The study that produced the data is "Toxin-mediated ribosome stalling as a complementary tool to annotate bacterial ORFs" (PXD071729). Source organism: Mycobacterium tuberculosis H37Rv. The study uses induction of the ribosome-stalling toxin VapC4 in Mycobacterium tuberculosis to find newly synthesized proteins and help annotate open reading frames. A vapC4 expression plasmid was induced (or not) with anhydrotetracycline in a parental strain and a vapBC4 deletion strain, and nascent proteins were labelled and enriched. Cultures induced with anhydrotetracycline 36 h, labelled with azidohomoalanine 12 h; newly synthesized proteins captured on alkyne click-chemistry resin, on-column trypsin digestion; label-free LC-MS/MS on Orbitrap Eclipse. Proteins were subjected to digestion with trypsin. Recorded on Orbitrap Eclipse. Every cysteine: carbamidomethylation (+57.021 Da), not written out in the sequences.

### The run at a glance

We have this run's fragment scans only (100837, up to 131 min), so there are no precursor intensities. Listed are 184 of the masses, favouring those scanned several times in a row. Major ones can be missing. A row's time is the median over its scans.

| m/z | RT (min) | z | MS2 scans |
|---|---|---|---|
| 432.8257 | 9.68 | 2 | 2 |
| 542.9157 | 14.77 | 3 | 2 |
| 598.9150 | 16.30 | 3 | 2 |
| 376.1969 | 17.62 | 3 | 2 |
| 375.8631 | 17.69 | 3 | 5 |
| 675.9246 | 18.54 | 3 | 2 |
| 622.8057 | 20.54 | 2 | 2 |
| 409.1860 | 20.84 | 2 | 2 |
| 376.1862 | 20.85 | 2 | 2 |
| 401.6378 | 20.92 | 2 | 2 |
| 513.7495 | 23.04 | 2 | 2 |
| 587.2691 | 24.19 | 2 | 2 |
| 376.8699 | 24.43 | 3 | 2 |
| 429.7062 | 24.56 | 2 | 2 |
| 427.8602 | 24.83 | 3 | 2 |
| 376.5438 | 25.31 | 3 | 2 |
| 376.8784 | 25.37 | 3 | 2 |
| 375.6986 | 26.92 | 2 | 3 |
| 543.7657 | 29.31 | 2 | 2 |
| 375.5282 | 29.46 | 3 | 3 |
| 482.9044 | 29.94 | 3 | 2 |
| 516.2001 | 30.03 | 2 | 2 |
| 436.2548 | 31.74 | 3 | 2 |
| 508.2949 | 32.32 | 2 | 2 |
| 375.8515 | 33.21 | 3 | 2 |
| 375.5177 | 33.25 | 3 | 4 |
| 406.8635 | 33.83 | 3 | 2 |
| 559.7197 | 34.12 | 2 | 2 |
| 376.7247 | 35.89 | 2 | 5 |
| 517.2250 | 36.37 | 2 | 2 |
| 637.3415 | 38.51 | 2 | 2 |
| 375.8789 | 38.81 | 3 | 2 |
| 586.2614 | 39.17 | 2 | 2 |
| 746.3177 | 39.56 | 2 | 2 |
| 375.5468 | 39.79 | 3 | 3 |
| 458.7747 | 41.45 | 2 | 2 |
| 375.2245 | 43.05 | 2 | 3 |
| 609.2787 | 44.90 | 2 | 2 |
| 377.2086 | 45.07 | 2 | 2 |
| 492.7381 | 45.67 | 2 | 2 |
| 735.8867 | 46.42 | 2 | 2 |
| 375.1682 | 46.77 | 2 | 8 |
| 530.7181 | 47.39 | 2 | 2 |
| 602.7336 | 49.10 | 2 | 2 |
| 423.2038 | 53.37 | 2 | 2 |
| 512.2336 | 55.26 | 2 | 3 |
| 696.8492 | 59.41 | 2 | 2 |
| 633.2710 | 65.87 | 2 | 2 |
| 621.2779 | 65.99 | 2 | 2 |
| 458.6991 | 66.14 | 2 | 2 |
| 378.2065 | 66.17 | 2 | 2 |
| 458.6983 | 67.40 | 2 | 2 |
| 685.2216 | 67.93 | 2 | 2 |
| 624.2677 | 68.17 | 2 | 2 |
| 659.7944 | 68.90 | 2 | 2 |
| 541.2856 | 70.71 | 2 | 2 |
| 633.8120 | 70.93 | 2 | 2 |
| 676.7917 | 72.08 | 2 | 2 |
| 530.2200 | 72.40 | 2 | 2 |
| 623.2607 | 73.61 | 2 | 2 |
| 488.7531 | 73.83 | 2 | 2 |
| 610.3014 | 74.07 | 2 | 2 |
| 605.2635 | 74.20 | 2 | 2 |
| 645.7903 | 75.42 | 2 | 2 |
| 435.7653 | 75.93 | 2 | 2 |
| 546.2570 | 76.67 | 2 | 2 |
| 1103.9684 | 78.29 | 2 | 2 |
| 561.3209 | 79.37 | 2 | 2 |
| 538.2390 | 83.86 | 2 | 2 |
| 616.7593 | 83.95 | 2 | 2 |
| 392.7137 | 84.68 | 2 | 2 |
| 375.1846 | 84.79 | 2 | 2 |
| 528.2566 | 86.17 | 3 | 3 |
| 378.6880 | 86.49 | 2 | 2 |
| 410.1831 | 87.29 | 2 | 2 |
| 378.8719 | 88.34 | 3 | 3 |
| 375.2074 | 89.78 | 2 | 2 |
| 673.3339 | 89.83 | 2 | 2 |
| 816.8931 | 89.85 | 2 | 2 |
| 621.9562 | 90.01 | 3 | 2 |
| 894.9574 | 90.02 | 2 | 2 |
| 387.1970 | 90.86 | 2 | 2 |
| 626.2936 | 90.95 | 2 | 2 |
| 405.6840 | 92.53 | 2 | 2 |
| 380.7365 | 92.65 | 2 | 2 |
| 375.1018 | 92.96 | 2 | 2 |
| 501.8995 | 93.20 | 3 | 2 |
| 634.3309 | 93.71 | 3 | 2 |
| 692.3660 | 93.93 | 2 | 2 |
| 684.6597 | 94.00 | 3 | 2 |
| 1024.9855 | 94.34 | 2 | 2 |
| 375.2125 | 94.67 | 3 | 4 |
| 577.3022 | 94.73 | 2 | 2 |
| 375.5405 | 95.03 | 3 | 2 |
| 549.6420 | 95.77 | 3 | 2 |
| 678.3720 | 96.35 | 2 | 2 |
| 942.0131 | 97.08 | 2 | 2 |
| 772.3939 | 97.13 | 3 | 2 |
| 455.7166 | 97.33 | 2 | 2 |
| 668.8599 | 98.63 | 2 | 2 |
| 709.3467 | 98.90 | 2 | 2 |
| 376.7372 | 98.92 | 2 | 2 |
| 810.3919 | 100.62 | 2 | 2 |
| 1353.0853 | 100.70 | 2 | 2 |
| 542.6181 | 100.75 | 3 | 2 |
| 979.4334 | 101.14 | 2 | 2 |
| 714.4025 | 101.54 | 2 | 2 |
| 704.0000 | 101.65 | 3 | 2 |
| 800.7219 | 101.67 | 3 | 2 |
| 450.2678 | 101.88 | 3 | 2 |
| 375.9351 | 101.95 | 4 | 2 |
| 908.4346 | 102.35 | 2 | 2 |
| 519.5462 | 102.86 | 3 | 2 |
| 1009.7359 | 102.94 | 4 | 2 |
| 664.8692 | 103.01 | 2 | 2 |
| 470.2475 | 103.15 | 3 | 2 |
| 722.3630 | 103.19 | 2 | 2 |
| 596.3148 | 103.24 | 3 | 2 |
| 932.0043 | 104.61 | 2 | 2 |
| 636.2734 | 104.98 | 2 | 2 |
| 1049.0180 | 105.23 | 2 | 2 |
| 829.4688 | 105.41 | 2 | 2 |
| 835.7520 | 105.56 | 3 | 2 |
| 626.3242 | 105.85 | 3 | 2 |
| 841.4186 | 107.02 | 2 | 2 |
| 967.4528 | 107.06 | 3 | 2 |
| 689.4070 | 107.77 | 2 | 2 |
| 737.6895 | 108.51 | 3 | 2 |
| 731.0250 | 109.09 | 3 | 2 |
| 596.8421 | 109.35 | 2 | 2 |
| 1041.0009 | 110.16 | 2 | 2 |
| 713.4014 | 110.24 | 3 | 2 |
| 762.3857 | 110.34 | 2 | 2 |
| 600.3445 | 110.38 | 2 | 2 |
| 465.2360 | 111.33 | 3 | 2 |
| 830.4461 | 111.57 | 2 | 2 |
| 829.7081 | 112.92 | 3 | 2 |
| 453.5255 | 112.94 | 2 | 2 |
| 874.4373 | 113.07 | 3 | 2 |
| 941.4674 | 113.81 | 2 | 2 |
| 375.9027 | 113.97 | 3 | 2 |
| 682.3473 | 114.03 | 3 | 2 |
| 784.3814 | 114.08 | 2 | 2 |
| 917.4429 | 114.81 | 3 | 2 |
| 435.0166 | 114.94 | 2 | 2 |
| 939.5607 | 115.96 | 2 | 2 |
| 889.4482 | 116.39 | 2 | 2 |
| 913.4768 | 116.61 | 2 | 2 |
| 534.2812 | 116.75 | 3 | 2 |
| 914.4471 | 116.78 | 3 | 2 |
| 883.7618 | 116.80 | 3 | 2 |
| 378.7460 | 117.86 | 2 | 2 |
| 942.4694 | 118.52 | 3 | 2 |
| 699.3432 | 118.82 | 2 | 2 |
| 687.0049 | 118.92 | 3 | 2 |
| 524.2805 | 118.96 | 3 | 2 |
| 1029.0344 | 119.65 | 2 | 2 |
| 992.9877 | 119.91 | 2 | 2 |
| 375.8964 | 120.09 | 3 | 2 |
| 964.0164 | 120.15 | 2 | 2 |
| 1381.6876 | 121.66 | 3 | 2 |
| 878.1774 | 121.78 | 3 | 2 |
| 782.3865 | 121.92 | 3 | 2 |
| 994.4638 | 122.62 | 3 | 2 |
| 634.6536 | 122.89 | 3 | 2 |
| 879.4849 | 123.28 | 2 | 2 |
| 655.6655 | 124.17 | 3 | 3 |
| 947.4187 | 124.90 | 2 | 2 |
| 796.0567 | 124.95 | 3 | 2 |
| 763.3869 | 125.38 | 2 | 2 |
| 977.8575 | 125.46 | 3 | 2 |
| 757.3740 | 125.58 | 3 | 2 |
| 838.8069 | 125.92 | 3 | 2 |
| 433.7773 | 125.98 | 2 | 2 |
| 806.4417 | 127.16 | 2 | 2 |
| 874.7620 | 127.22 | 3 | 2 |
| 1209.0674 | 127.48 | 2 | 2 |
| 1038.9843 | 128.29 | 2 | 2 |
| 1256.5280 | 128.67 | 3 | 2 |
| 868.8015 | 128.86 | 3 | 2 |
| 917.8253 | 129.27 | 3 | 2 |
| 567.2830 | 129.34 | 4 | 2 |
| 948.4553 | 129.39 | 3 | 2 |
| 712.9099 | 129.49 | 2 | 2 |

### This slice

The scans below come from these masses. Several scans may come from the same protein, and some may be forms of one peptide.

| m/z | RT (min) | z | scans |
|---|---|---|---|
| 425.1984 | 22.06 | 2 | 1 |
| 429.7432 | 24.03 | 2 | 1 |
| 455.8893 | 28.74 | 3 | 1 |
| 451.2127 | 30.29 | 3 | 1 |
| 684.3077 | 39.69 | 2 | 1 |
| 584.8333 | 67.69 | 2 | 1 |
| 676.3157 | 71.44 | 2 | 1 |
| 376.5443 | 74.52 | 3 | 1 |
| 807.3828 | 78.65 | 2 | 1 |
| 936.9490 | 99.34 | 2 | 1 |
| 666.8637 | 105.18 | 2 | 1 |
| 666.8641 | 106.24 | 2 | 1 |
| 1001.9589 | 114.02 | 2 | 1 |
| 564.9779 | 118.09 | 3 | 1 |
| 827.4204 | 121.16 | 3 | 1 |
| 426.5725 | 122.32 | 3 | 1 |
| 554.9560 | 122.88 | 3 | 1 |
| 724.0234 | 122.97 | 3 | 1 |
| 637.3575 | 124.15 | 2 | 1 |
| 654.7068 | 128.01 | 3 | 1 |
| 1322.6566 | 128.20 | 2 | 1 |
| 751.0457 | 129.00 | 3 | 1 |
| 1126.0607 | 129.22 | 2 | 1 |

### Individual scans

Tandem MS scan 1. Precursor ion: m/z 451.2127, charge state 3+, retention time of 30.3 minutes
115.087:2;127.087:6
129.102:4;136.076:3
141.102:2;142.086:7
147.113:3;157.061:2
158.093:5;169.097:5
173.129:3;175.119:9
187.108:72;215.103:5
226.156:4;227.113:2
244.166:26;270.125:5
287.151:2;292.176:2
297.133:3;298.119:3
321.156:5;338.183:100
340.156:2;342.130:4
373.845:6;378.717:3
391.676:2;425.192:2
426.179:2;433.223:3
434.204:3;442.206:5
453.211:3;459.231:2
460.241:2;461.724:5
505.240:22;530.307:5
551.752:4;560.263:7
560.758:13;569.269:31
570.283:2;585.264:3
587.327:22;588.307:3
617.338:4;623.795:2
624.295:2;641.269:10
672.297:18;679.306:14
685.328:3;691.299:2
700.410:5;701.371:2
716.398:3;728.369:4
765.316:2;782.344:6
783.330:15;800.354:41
Likeliest peptide: DVQSSRPEDYR, 99%
From: Chaperone protein HtpG (htpG, P9WMJ7)
Labelled peaks:
ion	m/z
y1	175.119
y2	338.183
y3	453.211
y5	679.306
y5++	340.156
y7++	461.724
y8++	505.240
y9++	569.269
b2	215.103
y1-NH3	158.093
y2-NH3	321.156
y9-H2O++	560.263
y9-NH3++	560.758
a2	187.108
int PED	342.130
int QSSR	459.231
imm(Y)	136.076

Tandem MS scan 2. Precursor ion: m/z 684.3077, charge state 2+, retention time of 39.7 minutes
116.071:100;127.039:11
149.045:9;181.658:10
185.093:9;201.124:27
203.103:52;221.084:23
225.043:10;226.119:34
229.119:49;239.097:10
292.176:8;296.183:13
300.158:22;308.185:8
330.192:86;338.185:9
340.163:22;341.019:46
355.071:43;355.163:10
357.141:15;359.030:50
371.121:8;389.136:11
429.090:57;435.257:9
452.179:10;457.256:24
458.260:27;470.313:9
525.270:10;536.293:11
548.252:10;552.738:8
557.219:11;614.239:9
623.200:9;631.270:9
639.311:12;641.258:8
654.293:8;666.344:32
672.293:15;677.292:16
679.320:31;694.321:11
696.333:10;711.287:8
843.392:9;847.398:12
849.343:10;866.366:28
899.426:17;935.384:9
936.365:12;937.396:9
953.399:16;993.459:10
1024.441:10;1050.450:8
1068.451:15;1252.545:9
Likeliest peptide: VEAPQNGPAEGDSP, 99%
From: Biotin-dependent 3-methylcrotonyl-coenzyme A carboxylase alpha1 subunit (accA2, P71538)
Labelled peaks:
ion	m/z
y1	116.071
y2	203.103
y7	672.293
y11	1068.451
b2	229.119
b3	300.158
b5	525.270
b6	639.311
b7	696.333
b10	993.459
b13	1252.545
y2-H2O	185.093
y4-H2O	357.141
y6-H2O	557.219
y8-H2O	711.287
y10-H2O	953.399
y11-H2O	1050.450
b9-NH3	847.398
a2	201.124
int GPA	226.119
int PQN	340.163
int GPAE	355.163

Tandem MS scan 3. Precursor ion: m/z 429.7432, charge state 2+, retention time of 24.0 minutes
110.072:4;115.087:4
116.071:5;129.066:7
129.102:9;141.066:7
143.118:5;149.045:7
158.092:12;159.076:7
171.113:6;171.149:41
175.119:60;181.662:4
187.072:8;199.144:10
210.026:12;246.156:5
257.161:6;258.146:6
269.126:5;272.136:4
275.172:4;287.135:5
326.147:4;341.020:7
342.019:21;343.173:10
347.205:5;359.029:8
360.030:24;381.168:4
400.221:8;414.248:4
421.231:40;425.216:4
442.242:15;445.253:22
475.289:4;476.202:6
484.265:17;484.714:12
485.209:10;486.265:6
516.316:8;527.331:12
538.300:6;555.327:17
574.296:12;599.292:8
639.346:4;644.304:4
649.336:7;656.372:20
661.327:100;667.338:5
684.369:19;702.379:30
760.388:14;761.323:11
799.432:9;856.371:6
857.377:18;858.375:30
Likeliest peptide: RGEVLER, 99%
From: Probable transcriptional regulatory protein (Rv1167c, O50423)
Labelled peaks:
ion	m/z
y1	175.119
y4	516.316
y6	702.379
b3	343.173
b4	442.242
b5	555.327
b6	684.369
y1-NH3	158.092
y2-NH3	287.135
y3-NH3	400.221
b3-NH3	326.147
b4-NH3	425.216
b5-NH3	538.300
b6-NH3	667.338
a4	414.248
a5	527.331
a6	656.372
precursor-NH3++	421.231
Looks chimeric with: LGEQPCDHTAR (3+, m/z 428.53): b2 171.113, y2 246.156, y3 347.205, y4 484.265, y5 599.292, y7 856.371

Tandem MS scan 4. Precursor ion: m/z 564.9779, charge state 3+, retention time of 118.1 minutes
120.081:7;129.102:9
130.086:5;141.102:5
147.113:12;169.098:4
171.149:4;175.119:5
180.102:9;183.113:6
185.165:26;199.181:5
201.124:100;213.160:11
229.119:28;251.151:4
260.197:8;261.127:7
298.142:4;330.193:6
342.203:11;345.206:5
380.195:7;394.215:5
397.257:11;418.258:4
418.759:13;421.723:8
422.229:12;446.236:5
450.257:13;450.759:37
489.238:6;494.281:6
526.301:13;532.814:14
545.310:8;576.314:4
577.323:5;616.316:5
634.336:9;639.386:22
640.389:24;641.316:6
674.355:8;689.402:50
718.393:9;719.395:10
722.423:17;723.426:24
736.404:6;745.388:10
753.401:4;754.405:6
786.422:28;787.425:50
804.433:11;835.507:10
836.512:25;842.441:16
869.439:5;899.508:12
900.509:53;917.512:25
Likeliest peptide: VVHELSALPAEVEAAR isolated at M+2, 90%
From: Biotin-dependent 3-methylcrotonyl-coenzyme A carboxylase alpha1 subunit (accA2, P71538)
Labelled peaks:
ion	m/z
y1	175.119
y4	446.236
y5	545.310
y6	674.355
y7	745.388
y8	842.441
y8++	421.723
b7	736.404
y15-H2O++	787.425
b7-H2O	718.393
a2	171.149
y8++ isotope	422.229
b7-H2O isotope	719.395

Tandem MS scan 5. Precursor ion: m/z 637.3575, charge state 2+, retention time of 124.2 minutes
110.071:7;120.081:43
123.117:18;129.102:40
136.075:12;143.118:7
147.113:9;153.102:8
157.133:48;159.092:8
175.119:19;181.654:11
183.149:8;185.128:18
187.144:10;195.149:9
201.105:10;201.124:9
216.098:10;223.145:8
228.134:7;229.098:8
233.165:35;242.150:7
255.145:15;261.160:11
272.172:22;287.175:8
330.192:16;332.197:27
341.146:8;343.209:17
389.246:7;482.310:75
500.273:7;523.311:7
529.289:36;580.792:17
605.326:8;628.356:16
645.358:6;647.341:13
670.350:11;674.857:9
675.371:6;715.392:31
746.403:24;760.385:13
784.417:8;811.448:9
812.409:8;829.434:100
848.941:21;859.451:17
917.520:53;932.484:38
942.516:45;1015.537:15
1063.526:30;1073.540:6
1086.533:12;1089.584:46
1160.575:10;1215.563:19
Likeliest peptide: AIFINSVWAPR, 99%
From: Probable transcriptional regulatory protein (Rv1167c, O50423)
Labelled peaks:
ion	m/z
y1	175.119
y2	272.172
y3	343.209
y4	529.289
y5	628.356
y6	715.392
y7	829.434
y8	942.516
y9	1089.584
b2	185.128
b3	332.197
y2-NH3	255.145
y7-NH3	812.409
a2	157.133
int IN	228.134
int IF-CO	233.165
int IF	261.160
imm(F)	120.081
imm(W)	159.092

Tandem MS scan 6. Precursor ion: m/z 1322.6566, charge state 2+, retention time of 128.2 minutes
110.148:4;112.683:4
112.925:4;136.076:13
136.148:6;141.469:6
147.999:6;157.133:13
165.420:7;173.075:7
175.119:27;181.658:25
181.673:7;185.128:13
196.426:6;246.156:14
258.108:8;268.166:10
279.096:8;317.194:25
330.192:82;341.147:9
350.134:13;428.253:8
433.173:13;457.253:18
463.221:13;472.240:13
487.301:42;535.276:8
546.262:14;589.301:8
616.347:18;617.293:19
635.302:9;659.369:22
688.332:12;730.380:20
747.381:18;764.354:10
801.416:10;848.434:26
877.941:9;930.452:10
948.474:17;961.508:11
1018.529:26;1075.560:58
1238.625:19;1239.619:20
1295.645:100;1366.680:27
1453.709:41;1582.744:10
Likeliest peptide: ALYDATLAELESAGYGGLTMEGIAAR isolated at M+1, 99%
From: Probable transcriptional regulatory protein (Rv1167c, O50423)
Labelled peaks:
ion	m/z
y1	175.119
y2	246.156
y3	317.194
y5	487.301
y6	616.347
y7	747.381
y8	848.434
y9	961.508
y10	1018.529
y11	1075.560
y12	1238.625
y13	1295.645
y14	1366.680
y15	1453.709
y16	1582.744
b2	185.128
b4	463.221
b6	635.302
b9	948.474
b6-H2O	617.293
b7-H2O	730.380
b8-H2O	801.416
b9-H2O	930.452
a2	157.133
int YD	279.096
int YDA	350.134
imm(Y)	136.076
y12 isotope	1239.619

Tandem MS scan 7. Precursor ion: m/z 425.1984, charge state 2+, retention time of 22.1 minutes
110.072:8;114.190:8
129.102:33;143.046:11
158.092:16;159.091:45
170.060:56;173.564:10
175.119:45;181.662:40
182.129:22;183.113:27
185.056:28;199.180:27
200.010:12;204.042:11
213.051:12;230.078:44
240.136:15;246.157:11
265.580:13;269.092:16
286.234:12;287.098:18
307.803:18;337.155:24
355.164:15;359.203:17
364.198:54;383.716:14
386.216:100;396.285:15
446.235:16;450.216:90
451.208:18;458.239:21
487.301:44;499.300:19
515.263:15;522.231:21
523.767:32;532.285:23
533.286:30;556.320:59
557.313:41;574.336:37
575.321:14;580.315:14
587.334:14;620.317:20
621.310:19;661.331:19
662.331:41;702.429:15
Likeliest peptide: DNGIGM[Oxidation]AR, 99%
From: Chaperone protein HtpG (htpG, P9WMJ7)
Labelled peaks:
ion	m/z
y1	175.119
y2	246.157
y4	450.216
y6	620.317
b2	230.078
b3	287.098
y1-NH3	158.092
y4-CH4SO	386.216
y5-CH4SO	499.300
y6-CH4SO	556.320
b2-NH3	213.051
b3-H2O	269.092

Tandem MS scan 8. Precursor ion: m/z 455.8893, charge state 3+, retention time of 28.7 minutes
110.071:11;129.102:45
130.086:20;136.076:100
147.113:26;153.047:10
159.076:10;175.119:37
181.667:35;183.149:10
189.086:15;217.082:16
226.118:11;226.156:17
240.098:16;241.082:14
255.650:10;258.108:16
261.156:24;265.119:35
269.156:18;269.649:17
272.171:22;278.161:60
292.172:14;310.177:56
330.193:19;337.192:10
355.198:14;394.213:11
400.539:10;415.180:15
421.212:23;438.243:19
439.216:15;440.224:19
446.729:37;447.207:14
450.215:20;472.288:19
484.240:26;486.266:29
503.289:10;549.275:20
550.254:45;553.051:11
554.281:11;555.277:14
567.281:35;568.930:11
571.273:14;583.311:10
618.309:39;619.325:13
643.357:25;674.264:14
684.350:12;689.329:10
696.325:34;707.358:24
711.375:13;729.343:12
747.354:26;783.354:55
Likeliest peptide: PKEEVSEQEYK, 99%
From: Chaperone protein HtpG (htpG, P9WMJ7)
Labelled peaks:
ion	m/z
y1	147.113
y2	310.177
y3	439.216
y4	567.281
y5	696.325
y6	783.354
b2	226.156
b3	355.198
b4	484.240
b5	583.311
y1-H2O	129.102
y1-NH3	130.086
y3-H2O	421.212
y4-H2O	549.275
y4-NH3	550.254
b3-H2O	337.192
precursor-NH3+++	450.215
imm(Y)	136.076

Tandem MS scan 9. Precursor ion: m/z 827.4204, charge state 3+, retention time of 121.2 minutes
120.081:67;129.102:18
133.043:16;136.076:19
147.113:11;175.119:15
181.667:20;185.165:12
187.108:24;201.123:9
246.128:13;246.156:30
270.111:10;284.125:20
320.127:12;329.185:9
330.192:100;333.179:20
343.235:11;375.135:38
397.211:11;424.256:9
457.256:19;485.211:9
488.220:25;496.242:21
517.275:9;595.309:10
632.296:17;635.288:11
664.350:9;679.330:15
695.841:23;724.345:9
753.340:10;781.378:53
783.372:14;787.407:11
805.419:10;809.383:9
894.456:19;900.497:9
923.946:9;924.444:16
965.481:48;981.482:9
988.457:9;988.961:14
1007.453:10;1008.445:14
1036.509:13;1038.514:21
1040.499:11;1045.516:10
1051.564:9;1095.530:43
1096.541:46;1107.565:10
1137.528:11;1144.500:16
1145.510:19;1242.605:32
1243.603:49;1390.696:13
Likeliest peptide: LGLGTVAVYTDPDAAAPHVAEADAR, 90%
From: Biotin-dependent 3-methylcrotonyl-coenzyme A carboxylase alpha1 subunit (accA2, P71538)
Labelled peaks:
ion	m/z
y1	175.119
y2	246.156
y6	632.296
y9	965.481
y10	1036.509
y11	1107.565
y14	1390.696
y14++	695.841
y15++	753.340
b5-H2O	424.256
imm(Y)	136.076
Looks chimeric with: DVCIFSQDATVFGGSLGEVYGEK (3+, m/z 826.72): y1 147.113, y3 333.179, b3 375.135, b4 488.220, y4 496.242, y5 595.309, b5 635.288, y7 781.378, y8 894.456, y10 1038.514, y11 1095.530, y12 1242.605

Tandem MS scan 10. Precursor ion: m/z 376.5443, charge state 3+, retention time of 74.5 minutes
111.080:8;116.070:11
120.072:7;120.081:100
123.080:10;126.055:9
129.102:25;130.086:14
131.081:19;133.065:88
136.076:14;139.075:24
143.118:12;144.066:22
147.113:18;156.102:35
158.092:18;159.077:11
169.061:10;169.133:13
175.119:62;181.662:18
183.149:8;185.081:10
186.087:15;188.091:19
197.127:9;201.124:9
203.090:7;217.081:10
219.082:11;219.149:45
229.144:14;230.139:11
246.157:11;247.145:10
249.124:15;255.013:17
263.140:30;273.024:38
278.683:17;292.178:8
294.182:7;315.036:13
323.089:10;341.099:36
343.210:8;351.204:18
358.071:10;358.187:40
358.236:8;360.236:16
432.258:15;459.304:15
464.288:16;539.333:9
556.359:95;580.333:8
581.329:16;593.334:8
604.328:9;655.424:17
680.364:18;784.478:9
Likeliest peptide: ASGQEVPVGKR, 99%
From: Chaperone protein HtpG (htpG, P9WMJ7)
Labelled peaks:
ion	m/z
y1	175.119
y3	360.236
y4	459.304
y5	556.359
y5++	278.683
y6	655.424
y7	784.478
b2	159.077
y1-NH3	158.092
y3-NH3	343.210
y5-NH3	539.333
a2	131.081
Looks chimeric with: ASELGFK (2+, m/z 376.20): y1 147.113, y2 294.182, y3 351.204, y4 464.288, y5 593.334, y6 680.364

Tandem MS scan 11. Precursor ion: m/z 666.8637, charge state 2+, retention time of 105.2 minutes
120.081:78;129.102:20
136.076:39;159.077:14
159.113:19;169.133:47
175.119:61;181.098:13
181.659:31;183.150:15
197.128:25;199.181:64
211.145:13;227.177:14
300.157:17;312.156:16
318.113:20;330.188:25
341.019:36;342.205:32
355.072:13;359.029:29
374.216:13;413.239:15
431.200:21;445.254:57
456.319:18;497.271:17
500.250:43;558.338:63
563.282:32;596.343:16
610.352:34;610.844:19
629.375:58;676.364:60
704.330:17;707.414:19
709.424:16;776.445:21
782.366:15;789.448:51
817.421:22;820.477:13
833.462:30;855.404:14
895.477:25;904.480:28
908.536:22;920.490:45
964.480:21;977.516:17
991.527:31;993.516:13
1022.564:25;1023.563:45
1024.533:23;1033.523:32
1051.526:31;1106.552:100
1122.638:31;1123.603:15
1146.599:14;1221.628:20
Likeliest peptide: IIDAMILTTGER, 99%
From: Probable transcriptional regulatory protein (Rv1167c, O50423)
Labelled peaks:
ion	m/z
y1	175.119
y5	563.282
y6	676.364
y7	789.448
y8	920.490
y9	991.527
y10	1106.552
b2	227.177
b3	342.205
b4	413.239
a2	199.181
int IDA	300.157
int DAM	318.113
int IDAM	431.200
Looks chimeric with: VPATNLLGEEGSGFAIAQAR (3+, m/z 667.69): b2 197.128, y3 374.216, y4 445.254, y5 558.338, b6 596.343, y6 629.375, b7 709.424, y7 776.445, y8 833.462, y10 977.516, b10 1024.533

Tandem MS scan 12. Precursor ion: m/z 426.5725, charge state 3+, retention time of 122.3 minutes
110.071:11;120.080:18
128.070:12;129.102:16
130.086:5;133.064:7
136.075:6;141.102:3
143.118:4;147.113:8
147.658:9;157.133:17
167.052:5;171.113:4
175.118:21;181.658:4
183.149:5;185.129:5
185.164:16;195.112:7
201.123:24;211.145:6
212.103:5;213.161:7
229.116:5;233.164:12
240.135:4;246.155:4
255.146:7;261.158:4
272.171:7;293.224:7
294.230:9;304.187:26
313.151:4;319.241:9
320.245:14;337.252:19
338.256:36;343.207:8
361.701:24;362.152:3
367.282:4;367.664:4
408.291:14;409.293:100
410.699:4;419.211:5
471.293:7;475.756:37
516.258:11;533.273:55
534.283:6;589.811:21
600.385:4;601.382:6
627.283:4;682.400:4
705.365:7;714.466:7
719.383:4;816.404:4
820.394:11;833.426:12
Relative to scan 5, this peptide measures about 4.00 Da heavier. Shared peaks include that scan's b2, y1, y2 and y3. Shifted by that mass: scan 5's y4 to 533.273, y6 to 719.383, y7 to 833.426.
Likeliest peptide: AIFINSVW[Trp->Kynurenin]APR, 90%
From: Probable transcriptional regulatory protein (Rv1167c, O50423)
Labelled peaks:
ion	m/z
y1	175.118
y2	272.171
y3	343.207
y4	533.273
y6	719.383
y7	833.426
b2	185.129
y2-NH3	255.146
y4-NH3	516.258
y7-NH3	816.404
a2	157.133
imm(F)	120.080

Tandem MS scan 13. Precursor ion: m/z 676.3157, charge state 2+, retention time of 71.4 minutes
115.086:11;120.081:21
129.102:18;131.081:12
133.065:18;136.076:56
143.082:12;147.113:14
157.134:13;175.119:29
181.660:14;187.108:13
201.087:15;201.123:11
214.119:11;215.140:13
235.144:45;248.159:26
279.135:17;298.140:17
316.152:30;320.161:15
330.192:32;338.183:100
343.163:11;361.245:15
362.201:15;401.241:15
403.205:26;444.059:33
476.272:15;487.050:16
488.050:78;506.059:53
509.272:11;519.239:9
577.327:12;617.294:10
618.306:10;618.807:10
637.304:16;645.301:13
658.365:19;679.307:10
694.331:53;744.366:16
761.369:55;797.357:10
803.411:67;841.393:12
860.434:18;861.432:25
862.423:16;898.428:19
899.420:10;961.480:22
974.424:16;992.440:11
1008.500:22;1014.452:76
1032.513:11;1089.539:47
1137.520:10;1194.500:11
The same neutral mass as scan 1, in a different charge state, but 41 min later. Recurring here: scan 1's y1, y2 and y5.
Likeliest peptide: DVQSSRPEDYR, 99%
From: Chaperone protein HtpG (htpG, P9WMJ7)
Labelled peaks:
ion	m/z
y1	175.119
y2	338.183
y5	679.307
y9	1137.520
y10++	618.807
b3	343.163
b8	899.420
b9	1014.452
y8-NH3	992.440
a2	187.108
imm(Y)	136.076
Looks chimeric with: VYGAGTPCALGSAK (2+, m/z 676.34): y1 147.113, b3 320.161, y8 803.411, y10 961.480, y11 1032.513, y12 1089.539

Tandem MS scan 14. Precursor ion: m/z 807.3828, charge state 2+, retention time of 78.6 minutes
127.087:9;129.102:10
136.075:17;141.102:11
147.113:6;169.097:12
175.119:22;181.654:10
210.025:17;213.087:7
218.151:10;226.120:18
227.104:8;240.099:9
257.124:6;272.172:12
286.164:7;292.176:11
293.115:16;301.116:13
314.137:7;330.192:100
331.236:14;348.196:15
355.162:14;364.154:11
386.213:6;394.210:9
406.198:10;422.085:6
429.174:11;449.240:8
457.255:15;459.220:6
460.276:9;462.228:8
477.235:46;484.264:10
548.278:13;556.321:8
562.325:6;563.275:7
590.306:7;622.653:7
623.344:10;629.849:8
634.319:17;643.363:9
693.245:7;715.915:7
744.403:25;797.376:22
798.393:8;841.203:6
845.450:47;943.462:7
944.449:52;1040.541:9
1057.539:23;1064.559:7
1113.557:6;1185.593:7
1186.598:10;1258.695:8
Likeliest peptide: DGQQQIFYATGETR, 99%
From: Chaperone protein HtpG (htpG, P9WMJ7)
Labelled peaks:
ion	m/z
y1	175.119
y4	462.228
y5	563.275
y6	634.319
y7	797.376
y8	944.449
y9	1057.539
y10	1185.593
b3	301.116
b4	429.174
imm(Y)	136.075
y10 isotope	1186.598

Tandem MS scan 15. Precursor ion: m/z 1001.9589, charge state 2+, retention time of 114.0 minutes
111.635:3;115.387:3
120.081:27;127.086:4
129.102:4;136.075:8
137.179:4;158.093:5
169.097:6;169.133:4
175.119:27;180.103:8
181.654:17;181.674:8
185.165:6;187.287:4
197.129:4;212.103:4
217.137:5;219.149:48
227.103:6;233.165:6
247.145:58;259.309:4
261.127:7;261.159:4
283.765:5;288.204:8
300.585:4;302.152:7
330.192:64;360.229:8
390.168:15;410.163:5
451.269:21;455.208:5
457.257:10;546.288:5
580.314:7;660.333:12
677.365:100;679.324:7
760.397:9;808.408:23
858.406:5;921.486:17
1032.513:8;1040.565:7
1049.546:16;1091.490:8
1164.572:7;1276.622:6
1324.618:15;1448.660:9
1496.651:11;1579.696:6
Likeliest peptide: VFIM[Oxidation]GDCDQLMPEYLR, 99%
From: Chaperone protein HtpG (htpG, P9WMJ7)
Labelled peaks:
ion	m/z
y1	175.119
y2	288.204
y3	451.269
y4	580.314
y5	677.365
y6	808.408
y7	921.486
y8	1049.546
y9	1164.572
y10	1324.618
y12	1496.651
b2	247.145
b3	360.229
b6	679.324
y1-NH3	158.093
y5-NH3	660.333
y8-NH3	1032.513
y13-CH4SO	1579.696
a2	219.149
int PE	227.103
int FI-CO	233.165
int IM[Oxidation]	261.127
int FI	261.159
int PEY	390.168
imm(F)	120.081
imm(Y)	136.075

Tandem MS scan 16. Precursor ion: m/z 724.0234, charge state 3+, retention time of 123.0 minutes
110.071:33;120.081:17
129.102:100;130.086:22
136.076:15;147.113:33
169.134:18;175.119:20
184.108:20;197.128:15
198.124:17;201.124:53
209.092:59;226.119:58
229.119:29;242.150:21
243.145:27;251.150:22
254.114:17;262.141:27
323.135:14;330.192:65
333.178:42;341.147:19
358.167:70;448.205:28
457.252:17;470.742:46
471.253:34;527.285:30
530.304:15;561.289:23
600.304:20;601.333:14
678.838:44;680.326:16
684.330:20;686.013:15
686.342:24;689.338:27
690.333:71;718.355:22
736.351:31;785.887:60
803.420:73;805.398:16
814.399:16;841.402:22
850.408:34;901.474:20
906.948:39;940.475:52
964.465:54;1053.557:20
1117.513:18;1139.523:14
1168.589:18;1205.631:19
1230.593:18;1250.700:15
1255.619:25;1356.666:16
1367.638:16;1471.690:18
Likeliest peptide: NKDLEVDTSDLHIEIDADK, 99%
From: Chaperone protein HtpG (htpG, P9WMJ7)
Labelled peaks:
ion	m/z
y1	147.113
y2	262.141
y3	333.178
y4	448.205
y5	561.289
y6	690.333
y7	803.420
y8	940.475
y8++	470.742
y9	1053.557
y9++	527.285
y10	1168.589
y11	1255.619
y12	1356.666
y12++	678.838
y13	1471.690
y13++	736.351
y14++	785.887
y15++	850.408
y16++	906.948
y17++	964.465
y18+++	686.013
b2	243.145
b3	358.167
b4	471.253
b5	600.304
b7	814.399
b10	1117.513
b11	1230.593
b12	1367.638
b12++	684.330
b14++	805.398
y1-H2O	129.102
y1-NH3	130.086
y15-H2O++	841.402
b2-NH3	226.119
b3-NH3	341.147
precursor-NH3+++	718.355
int DL-CO	201.124
int DL	229.119
int LH	251.150
imm(H)	110.071
y18+++ isotope	686.342

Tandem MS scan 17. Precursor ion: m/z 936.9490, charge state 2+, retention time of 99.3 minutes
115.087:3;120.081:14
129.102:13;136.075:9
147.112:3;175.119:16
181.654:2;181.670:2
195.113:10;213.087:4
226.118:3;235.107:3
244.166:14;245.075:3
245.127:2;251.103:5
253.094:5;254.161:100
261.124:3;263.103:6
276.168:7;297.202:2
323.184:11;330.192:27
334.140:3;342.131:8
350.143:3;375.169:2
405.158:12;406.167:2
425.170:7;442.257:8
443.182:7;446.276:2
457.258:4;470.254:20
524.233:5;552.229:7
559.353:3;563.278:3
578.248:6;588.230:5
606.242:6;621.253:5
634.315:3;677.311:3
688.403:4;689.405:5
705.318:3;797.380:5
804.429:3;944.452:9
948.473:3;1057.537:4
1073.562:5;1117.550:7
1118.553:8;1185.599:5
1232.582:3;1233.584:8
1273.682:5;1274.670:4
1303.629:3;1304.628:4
Against scan 14, this peptide measures about 259.13 Da heavier. The peaks in common include scan 14's y1, y5, y6, y7, y8, y9 and y10.
Likeliest peptide: MKDGQQQIFYATGETR, 98%
From: Chaperone protein HtpG (htpG, P9WMJ7)
Labelled peaks:
ion	m/z
y1	175.119
y2	276.168
y5	563.278
y6	634.315
y7	797.380
y8	944.452
y9	1057.537
y10	1185.599
b3	375.169
imm(F)	120.081
imm(Y)	136.075
Looks chimeric with: AAFDYADGGAEDELSIAR (2+, m/z 935.93): y4 446.276, y5 559.353, y6 688.403, y11 1117.550, y12 1232.582

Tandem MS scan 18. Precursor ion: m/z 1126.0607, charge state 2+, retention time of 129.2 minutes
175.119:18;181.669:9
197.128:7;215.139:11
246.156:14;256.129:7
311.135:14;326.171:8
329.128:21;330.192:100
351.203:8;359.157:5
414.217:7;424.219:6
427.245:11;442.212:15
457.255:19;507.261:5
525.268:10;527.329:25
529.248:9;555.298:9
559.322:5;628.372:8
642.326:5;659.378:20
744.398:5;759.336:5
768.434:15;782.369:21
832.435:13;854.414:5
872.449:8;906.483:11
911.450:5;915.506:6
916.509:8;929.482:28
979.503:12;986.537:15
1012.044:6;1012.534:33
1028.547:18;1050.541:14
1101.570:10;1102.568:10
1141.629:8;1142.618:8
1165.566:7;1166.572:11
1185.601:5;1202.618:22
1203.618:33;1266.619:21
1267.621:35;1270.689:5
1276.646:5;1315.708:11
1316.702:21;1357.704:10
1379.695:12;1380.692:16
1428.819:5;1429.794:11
Likeliest peptide: LTESPACLITDAFGM[Oxidation]TPALAR, 99%
From: Chaperone protein HtpG (htpG, P9WMJ7)
Labelled peaks:
ion	m/z
y1	175.119
y2	246.156
y5	527.329
y6	628.372
y8	832.435
y9	979.503
y10	1050.541
y11	1165.566
y12	1266.619
y13	1379.695
b2	215.139
b7	759.336
y8-CH4SO	768.434
y9-CH4SO	915.506
y10-CH4SO	986.537
y11-CH4SO	1101.570
y12-CH4SO	1202.618
y13-CH4SO	1315.708
b2-H2O	197.128
b3-H2O	326.171
b8-H2O	854.414
int SPA	256.129
int PAC	329.128
int PACL	442.212
int PACLI	555.298
y11-CH4SO isotope	1102.568
y12-CH4SO isotope	1203.618
y13 isotope	1380.692

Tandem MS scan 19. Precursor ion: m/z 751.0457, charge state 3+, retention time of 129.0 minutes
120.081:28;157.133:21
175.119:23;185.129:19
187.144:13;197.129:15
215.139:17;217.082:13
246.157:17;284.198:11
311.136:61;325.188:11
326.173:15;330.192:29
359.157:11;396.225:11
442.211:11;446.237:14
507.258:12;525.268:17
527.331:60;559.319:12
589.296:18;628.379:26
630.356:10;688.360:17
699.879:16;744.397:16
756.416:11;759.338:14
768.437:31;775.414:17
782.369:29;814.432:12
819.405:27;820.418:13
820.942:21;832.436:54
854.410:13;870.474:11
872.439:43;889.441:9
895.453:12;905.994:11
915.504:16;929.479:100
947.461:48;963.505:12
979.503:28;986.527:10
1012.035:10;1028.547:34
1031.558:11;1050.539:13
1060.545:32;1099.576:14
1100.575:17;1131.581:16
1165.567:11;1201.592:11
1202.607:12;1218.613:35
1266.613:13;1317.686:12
Same neutral mass as scan 18, in a different charge state and at about the same time. Shared peaks include that scan's y2, y5, y6, y8, y9, y10, y11 and y12.
Likeliest peptide: LTESPACLITDAFGM[Oxidation]TPALAR, 99%
From: Chaperone protein HtpG (htpG, P9WMJ7)
Labelled peaks:
ion	m/z
y1	175.119
y2	246.157
y5	527.331
y6	628.379
y7	775.414
y8	832.436
y9	979.503
y10	1050.539
y11	1165.567
y12	1266.613
b2	215.139
b7	759.338
y8-CH4SO	768.437
y8-H2O	814.432
y9-CH4SO	915.504
b2-H2O	197.129
b3-H2O	326.173
b8-H2O	854.410
a2	187.144
int PACL	442.211
imm(F)	120.081
Looks chimeric with: AIVSAIQMVADIDR (2+, m/z 751.41): b2 185.129, b3 284.198, y5 589.296, y6 688.360, y7 819.405, y8 947.461, y9 1060.545, b11 1099.576, y10 1131.581, y11 1218.613, y12 1317.686

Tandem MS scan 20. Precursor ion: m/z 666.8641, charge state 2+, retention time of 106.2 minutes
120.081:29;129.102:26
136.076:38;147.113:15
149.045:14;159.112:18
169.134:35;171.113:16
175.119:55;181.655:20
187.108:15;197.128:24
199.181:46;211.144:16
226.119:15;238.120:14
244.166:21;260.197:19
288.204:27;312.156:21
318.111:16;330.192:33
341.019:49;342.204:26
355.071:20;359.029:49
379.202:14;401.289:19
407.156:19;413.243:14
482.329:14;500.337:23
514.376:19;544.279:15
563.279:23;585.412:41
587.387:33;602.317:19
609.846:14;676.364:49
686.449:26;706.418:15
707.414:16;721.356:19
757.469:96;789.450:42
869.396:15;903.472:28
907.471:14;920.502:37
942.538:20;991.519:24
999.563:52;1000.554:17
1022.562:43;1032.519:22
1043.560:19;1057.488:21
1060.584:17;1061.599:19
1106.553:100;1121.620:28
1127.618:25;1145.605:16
The same precursor as scan 11. The peaks in common include scan 11's b4, y1, y5, y6, y7, y8, y9 and y10.
Likeliest peptide: IIDAMILTTGER, 99%
From: Probable transcriptional regulatory protein (Rv1167c, O50423)
Labelled peaks:
ion	m/z
y1	175.119
y5	563.279
y6	676.364
y7	789.450
y8	920.502
y9	991.519
y10	1106.553
b3	342.204
b4	413.243
b5	544.279
y8-NH3	903.472
a2	199.181
int DAM	318.111
Looks chimeric with: GSGVGVAALCGAGGQGDALILR (3+, m/z 667.02): y2 288.204, y3 401.289, y4 514.376, y5 585.412, y9 942.538, y10 999.563, y12 1127.618

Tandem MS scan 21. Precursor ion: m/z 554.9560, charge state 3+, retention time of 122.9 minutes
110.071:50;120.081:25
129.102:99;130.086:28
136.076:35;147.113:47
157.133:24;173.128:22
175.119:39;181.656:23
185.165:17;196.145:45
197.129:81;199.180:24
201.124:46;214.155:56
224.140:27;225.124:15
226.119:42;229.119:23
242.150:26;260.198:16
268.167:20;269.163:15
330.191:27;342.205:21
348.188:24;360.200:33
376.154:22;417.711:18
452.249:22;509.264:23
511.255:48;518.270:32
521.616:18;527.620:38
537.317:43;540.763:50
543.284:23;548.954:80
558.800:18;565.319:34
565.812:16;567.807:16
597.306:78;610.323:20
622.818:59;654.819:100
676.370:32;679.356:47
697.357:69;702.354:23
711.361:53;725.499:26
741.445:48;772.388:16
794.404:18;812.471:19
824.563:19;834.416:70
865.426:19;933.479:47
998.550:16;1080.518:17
Likeliest peptide: QLLDLM[Oxidation]VHSVYSNK, 99%
From: Chaperone protein HtpG (htpG, P9WMJ7)
Labelled peaks:
ion	m/z
y1	147.113
y3	348.188
y4	511.255
y5	610.323
y6	697.357
y7	834.416
y7++	417.711
y8	933.479
y9	1080.518
y9++	540.763
y10++	597.306
y11++	654.819
y12++	711.361
b2	242.150
y1-H2O	129.102
y1-NH3	130.086
y11-CH4SO++	622.818
y12-H2O++	702.354
b2-H2O	224.140
b2-NH3	225.124
b4-H2O	452.249
b9-H2O++	518.270
b10-H2O++	567.807
a2	214.155
precursor-H2O+++	548.954
int LD-CO	201.124
int LD	229.119
int LLD	342.205
int LM[Oxidation]V	360.200
int DLM[Oxidation]	376.154
imm(H)	110.071
imm(Y)	136.076

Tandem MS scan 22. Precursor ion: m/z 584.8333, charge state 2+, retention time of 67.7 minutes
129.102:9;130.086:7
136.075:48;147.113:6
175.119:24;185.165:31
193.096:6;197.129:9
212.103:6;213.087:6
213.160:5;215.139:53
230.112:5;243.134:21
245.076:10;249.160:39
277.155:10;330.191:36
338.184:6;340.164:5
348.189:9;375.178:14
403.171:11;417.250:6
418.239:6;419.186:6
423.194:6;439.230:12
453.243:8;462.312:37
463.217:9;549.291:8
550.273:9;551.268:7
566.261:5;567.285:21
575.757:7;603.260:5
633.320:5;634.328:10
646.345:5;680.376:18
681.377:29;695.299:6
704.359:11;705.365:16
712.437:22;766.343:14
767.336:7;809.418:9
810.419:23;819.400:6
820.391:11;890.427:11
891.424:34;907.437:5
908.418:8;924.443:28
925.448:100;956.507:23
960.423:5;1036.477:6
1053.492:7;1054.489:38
Likeliest peptide: LVDDLLLPDR, 60%
From: Uncharacterized protein (ERS007741_04420, A0A655JQT3), if the peptide is right
Labelled peaks:
ion	m/z
y1	175.119
y8	956.507
b2	213.160
a2	185.165
Looks chimeric with: LYADAGLDNSK (2+, m/z 583.79): y1 147.113, b2 277.155, b3 348.189, b4 463.217, y6 633.320, b7 704.359, y9 890.427, y10 1053.492

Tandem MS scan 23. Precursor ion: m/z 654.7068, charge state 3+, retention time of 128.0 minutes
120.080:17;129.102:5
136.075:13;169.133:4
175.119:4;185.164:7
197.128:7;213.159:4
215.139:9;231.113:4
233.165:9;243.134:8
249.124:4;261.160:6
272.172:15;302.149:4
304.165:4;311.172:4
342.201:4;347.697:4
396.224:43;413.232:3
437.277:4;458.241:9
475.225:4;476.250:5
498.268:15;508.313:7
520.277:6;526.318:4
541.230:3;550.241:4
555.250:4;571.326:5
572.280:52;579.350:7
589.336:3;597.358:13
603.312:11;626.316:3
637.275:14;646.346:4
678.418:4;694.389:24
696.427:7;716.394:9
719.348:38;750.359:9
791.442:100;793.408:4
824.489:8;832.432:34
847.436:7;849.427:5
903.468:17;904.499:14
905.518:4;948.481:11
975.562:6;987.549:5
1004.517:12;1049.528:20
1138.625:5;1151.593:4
Likeliest peptide: ELVLAAVQYALPPVPEPR, 99%
From: Probable transcriptional regulatory protein (Rv1167c, O50423)
Labelled peaks:
ion	m/z
y1	175.119
y2	272.172
y4	498.268
y6	694.389
y6++	347.697
y7	791.442
y7++	396.224
y9	975.562
y10	1138.625
b2	243.134
b3	342.201
b5	526.318
b6	597.358
b7	696.427
b8	824.489
b9	987.549
b4-H2O	437.277
b5-H2O	508.313
b6-H2O	579.350
b7-H2O	678.418
a2	215.139
int PV-CO	169.133
int LV-CO	185.164
int PV	197.128
int LV	213.159
int QYAL	476.250
int PPVPE	520.277
imm(Y)	136.075
Looks chimeric with: LFTTMLGELER (2+, m/z 655.35): b2 261.160, y5 603.312, y6 716.394, y7 847.436, y8 948.481, y9 1049.528

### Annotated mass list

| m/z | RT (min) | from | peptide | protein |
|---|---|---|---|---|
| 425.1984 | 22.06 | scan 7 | DNGIGM[Oxidation]AR | htpG |
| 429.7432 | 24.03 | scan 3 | RGEVLER | Probable transcriptional regulatory protein (O50423) |
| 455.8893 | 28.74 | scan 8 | PKEEVSEQEYK | htpG |
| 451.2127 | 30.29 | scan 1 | DVQSSRPEDYR | htpG |
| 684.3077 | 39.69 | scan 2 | VEAPQNGPAEGDSP | accA2 |
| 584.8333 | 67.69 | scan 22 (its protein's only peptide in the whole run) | LVDDLLLPDR (uncertain) | Uncharacterized protein (A0A655JQT3), if the peptide is right (rests on one peptide) |
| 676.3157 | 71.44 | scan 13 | DVQSSRPEDYR | htpG |
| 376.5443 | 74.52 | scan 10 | ASGQEVPVGKR | htpG |
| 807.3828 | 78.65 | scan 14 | DGQQQIFYATGETR | htpG |
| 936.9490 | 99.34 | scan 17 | MKDGQQQIFYATGETR | htpG |
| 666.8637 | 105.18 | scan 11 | IIDAMILTTGER | Probable transcriptional regulatory protein (O50423) |
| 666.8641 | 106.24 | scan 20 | IIDAMILTTGER | Probable transcriptional regulatory protein (O50423) |
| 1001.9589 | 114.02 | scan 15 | VFIM[Oxidation]GDCDQLMPEYLR | htpG |
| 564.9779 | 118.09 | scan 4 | VVHELSALPAEVEAAR isolated at M+2 | accA2 |
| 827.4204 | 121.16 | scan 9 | LGLGTVAVYTDPDAAAPHVAEADAR | accA2 |
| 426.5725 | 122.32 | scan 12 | AIFINSVW[Trp->Kynurenin]APR | Probable transcriptional regulatory protein (O50423) |
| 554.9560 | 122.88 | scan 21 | QLLDLM[Oxidation]VHSVYSNK | htpG |
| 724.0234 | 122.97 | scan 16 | NKDLEVDTSDLHIEIDADK | htpG |
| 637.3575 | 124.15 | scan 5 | AIFINSVWAPR | Probable transcriptional regulatory protein (O50423) |
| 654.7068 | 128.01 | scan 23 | ELVLAAVQYALPPVPEPR | Probable transcriptional regulatory protein (O50423) |
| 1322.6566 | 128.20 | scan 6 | ALYDATLAELESAGYGGLTMEGIAAR isolated at M+1 | Probable transcriptional regulatory protein (O50423) |
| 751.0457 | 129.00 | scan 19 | LTESPACLITDAFGM[Oxidation]TPALAR | htpG |
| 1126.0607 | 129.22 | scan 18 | LTESPACLITDAFGM[Oxidation]TPALAR | htpG |

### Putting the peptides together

- Scans 1, 7, 8, 10, 13, 14, 15, 16, 17, 18, 19 and 21: 10 peptides of Chaperone protein HtpG (htpG, P9WMJ7). These scans cover residues 16-29, 54-72, 81-88, 254-264, 321-336, 379-389, 438-453, 547-567 and 571-581 of its 647 residues.
- Scans 2, 4 and 9: 3 peptides of Biotin-dependent 3-methylcrotonyl-coenzyme A carboxylase alpha1 subunit (accA2, P71538). These scans cover residues 25-49, 159-174 and 654-667 of its 667 residues.
- Scans 3, 5, 6, 11, 12, 20 and 23: 5 peptides of Probable transcriptional regulatory protein (Rv1167c, O50423). These scans cover residues 15-47, 64-81, 124-134 and 187-198 of its 201 residues.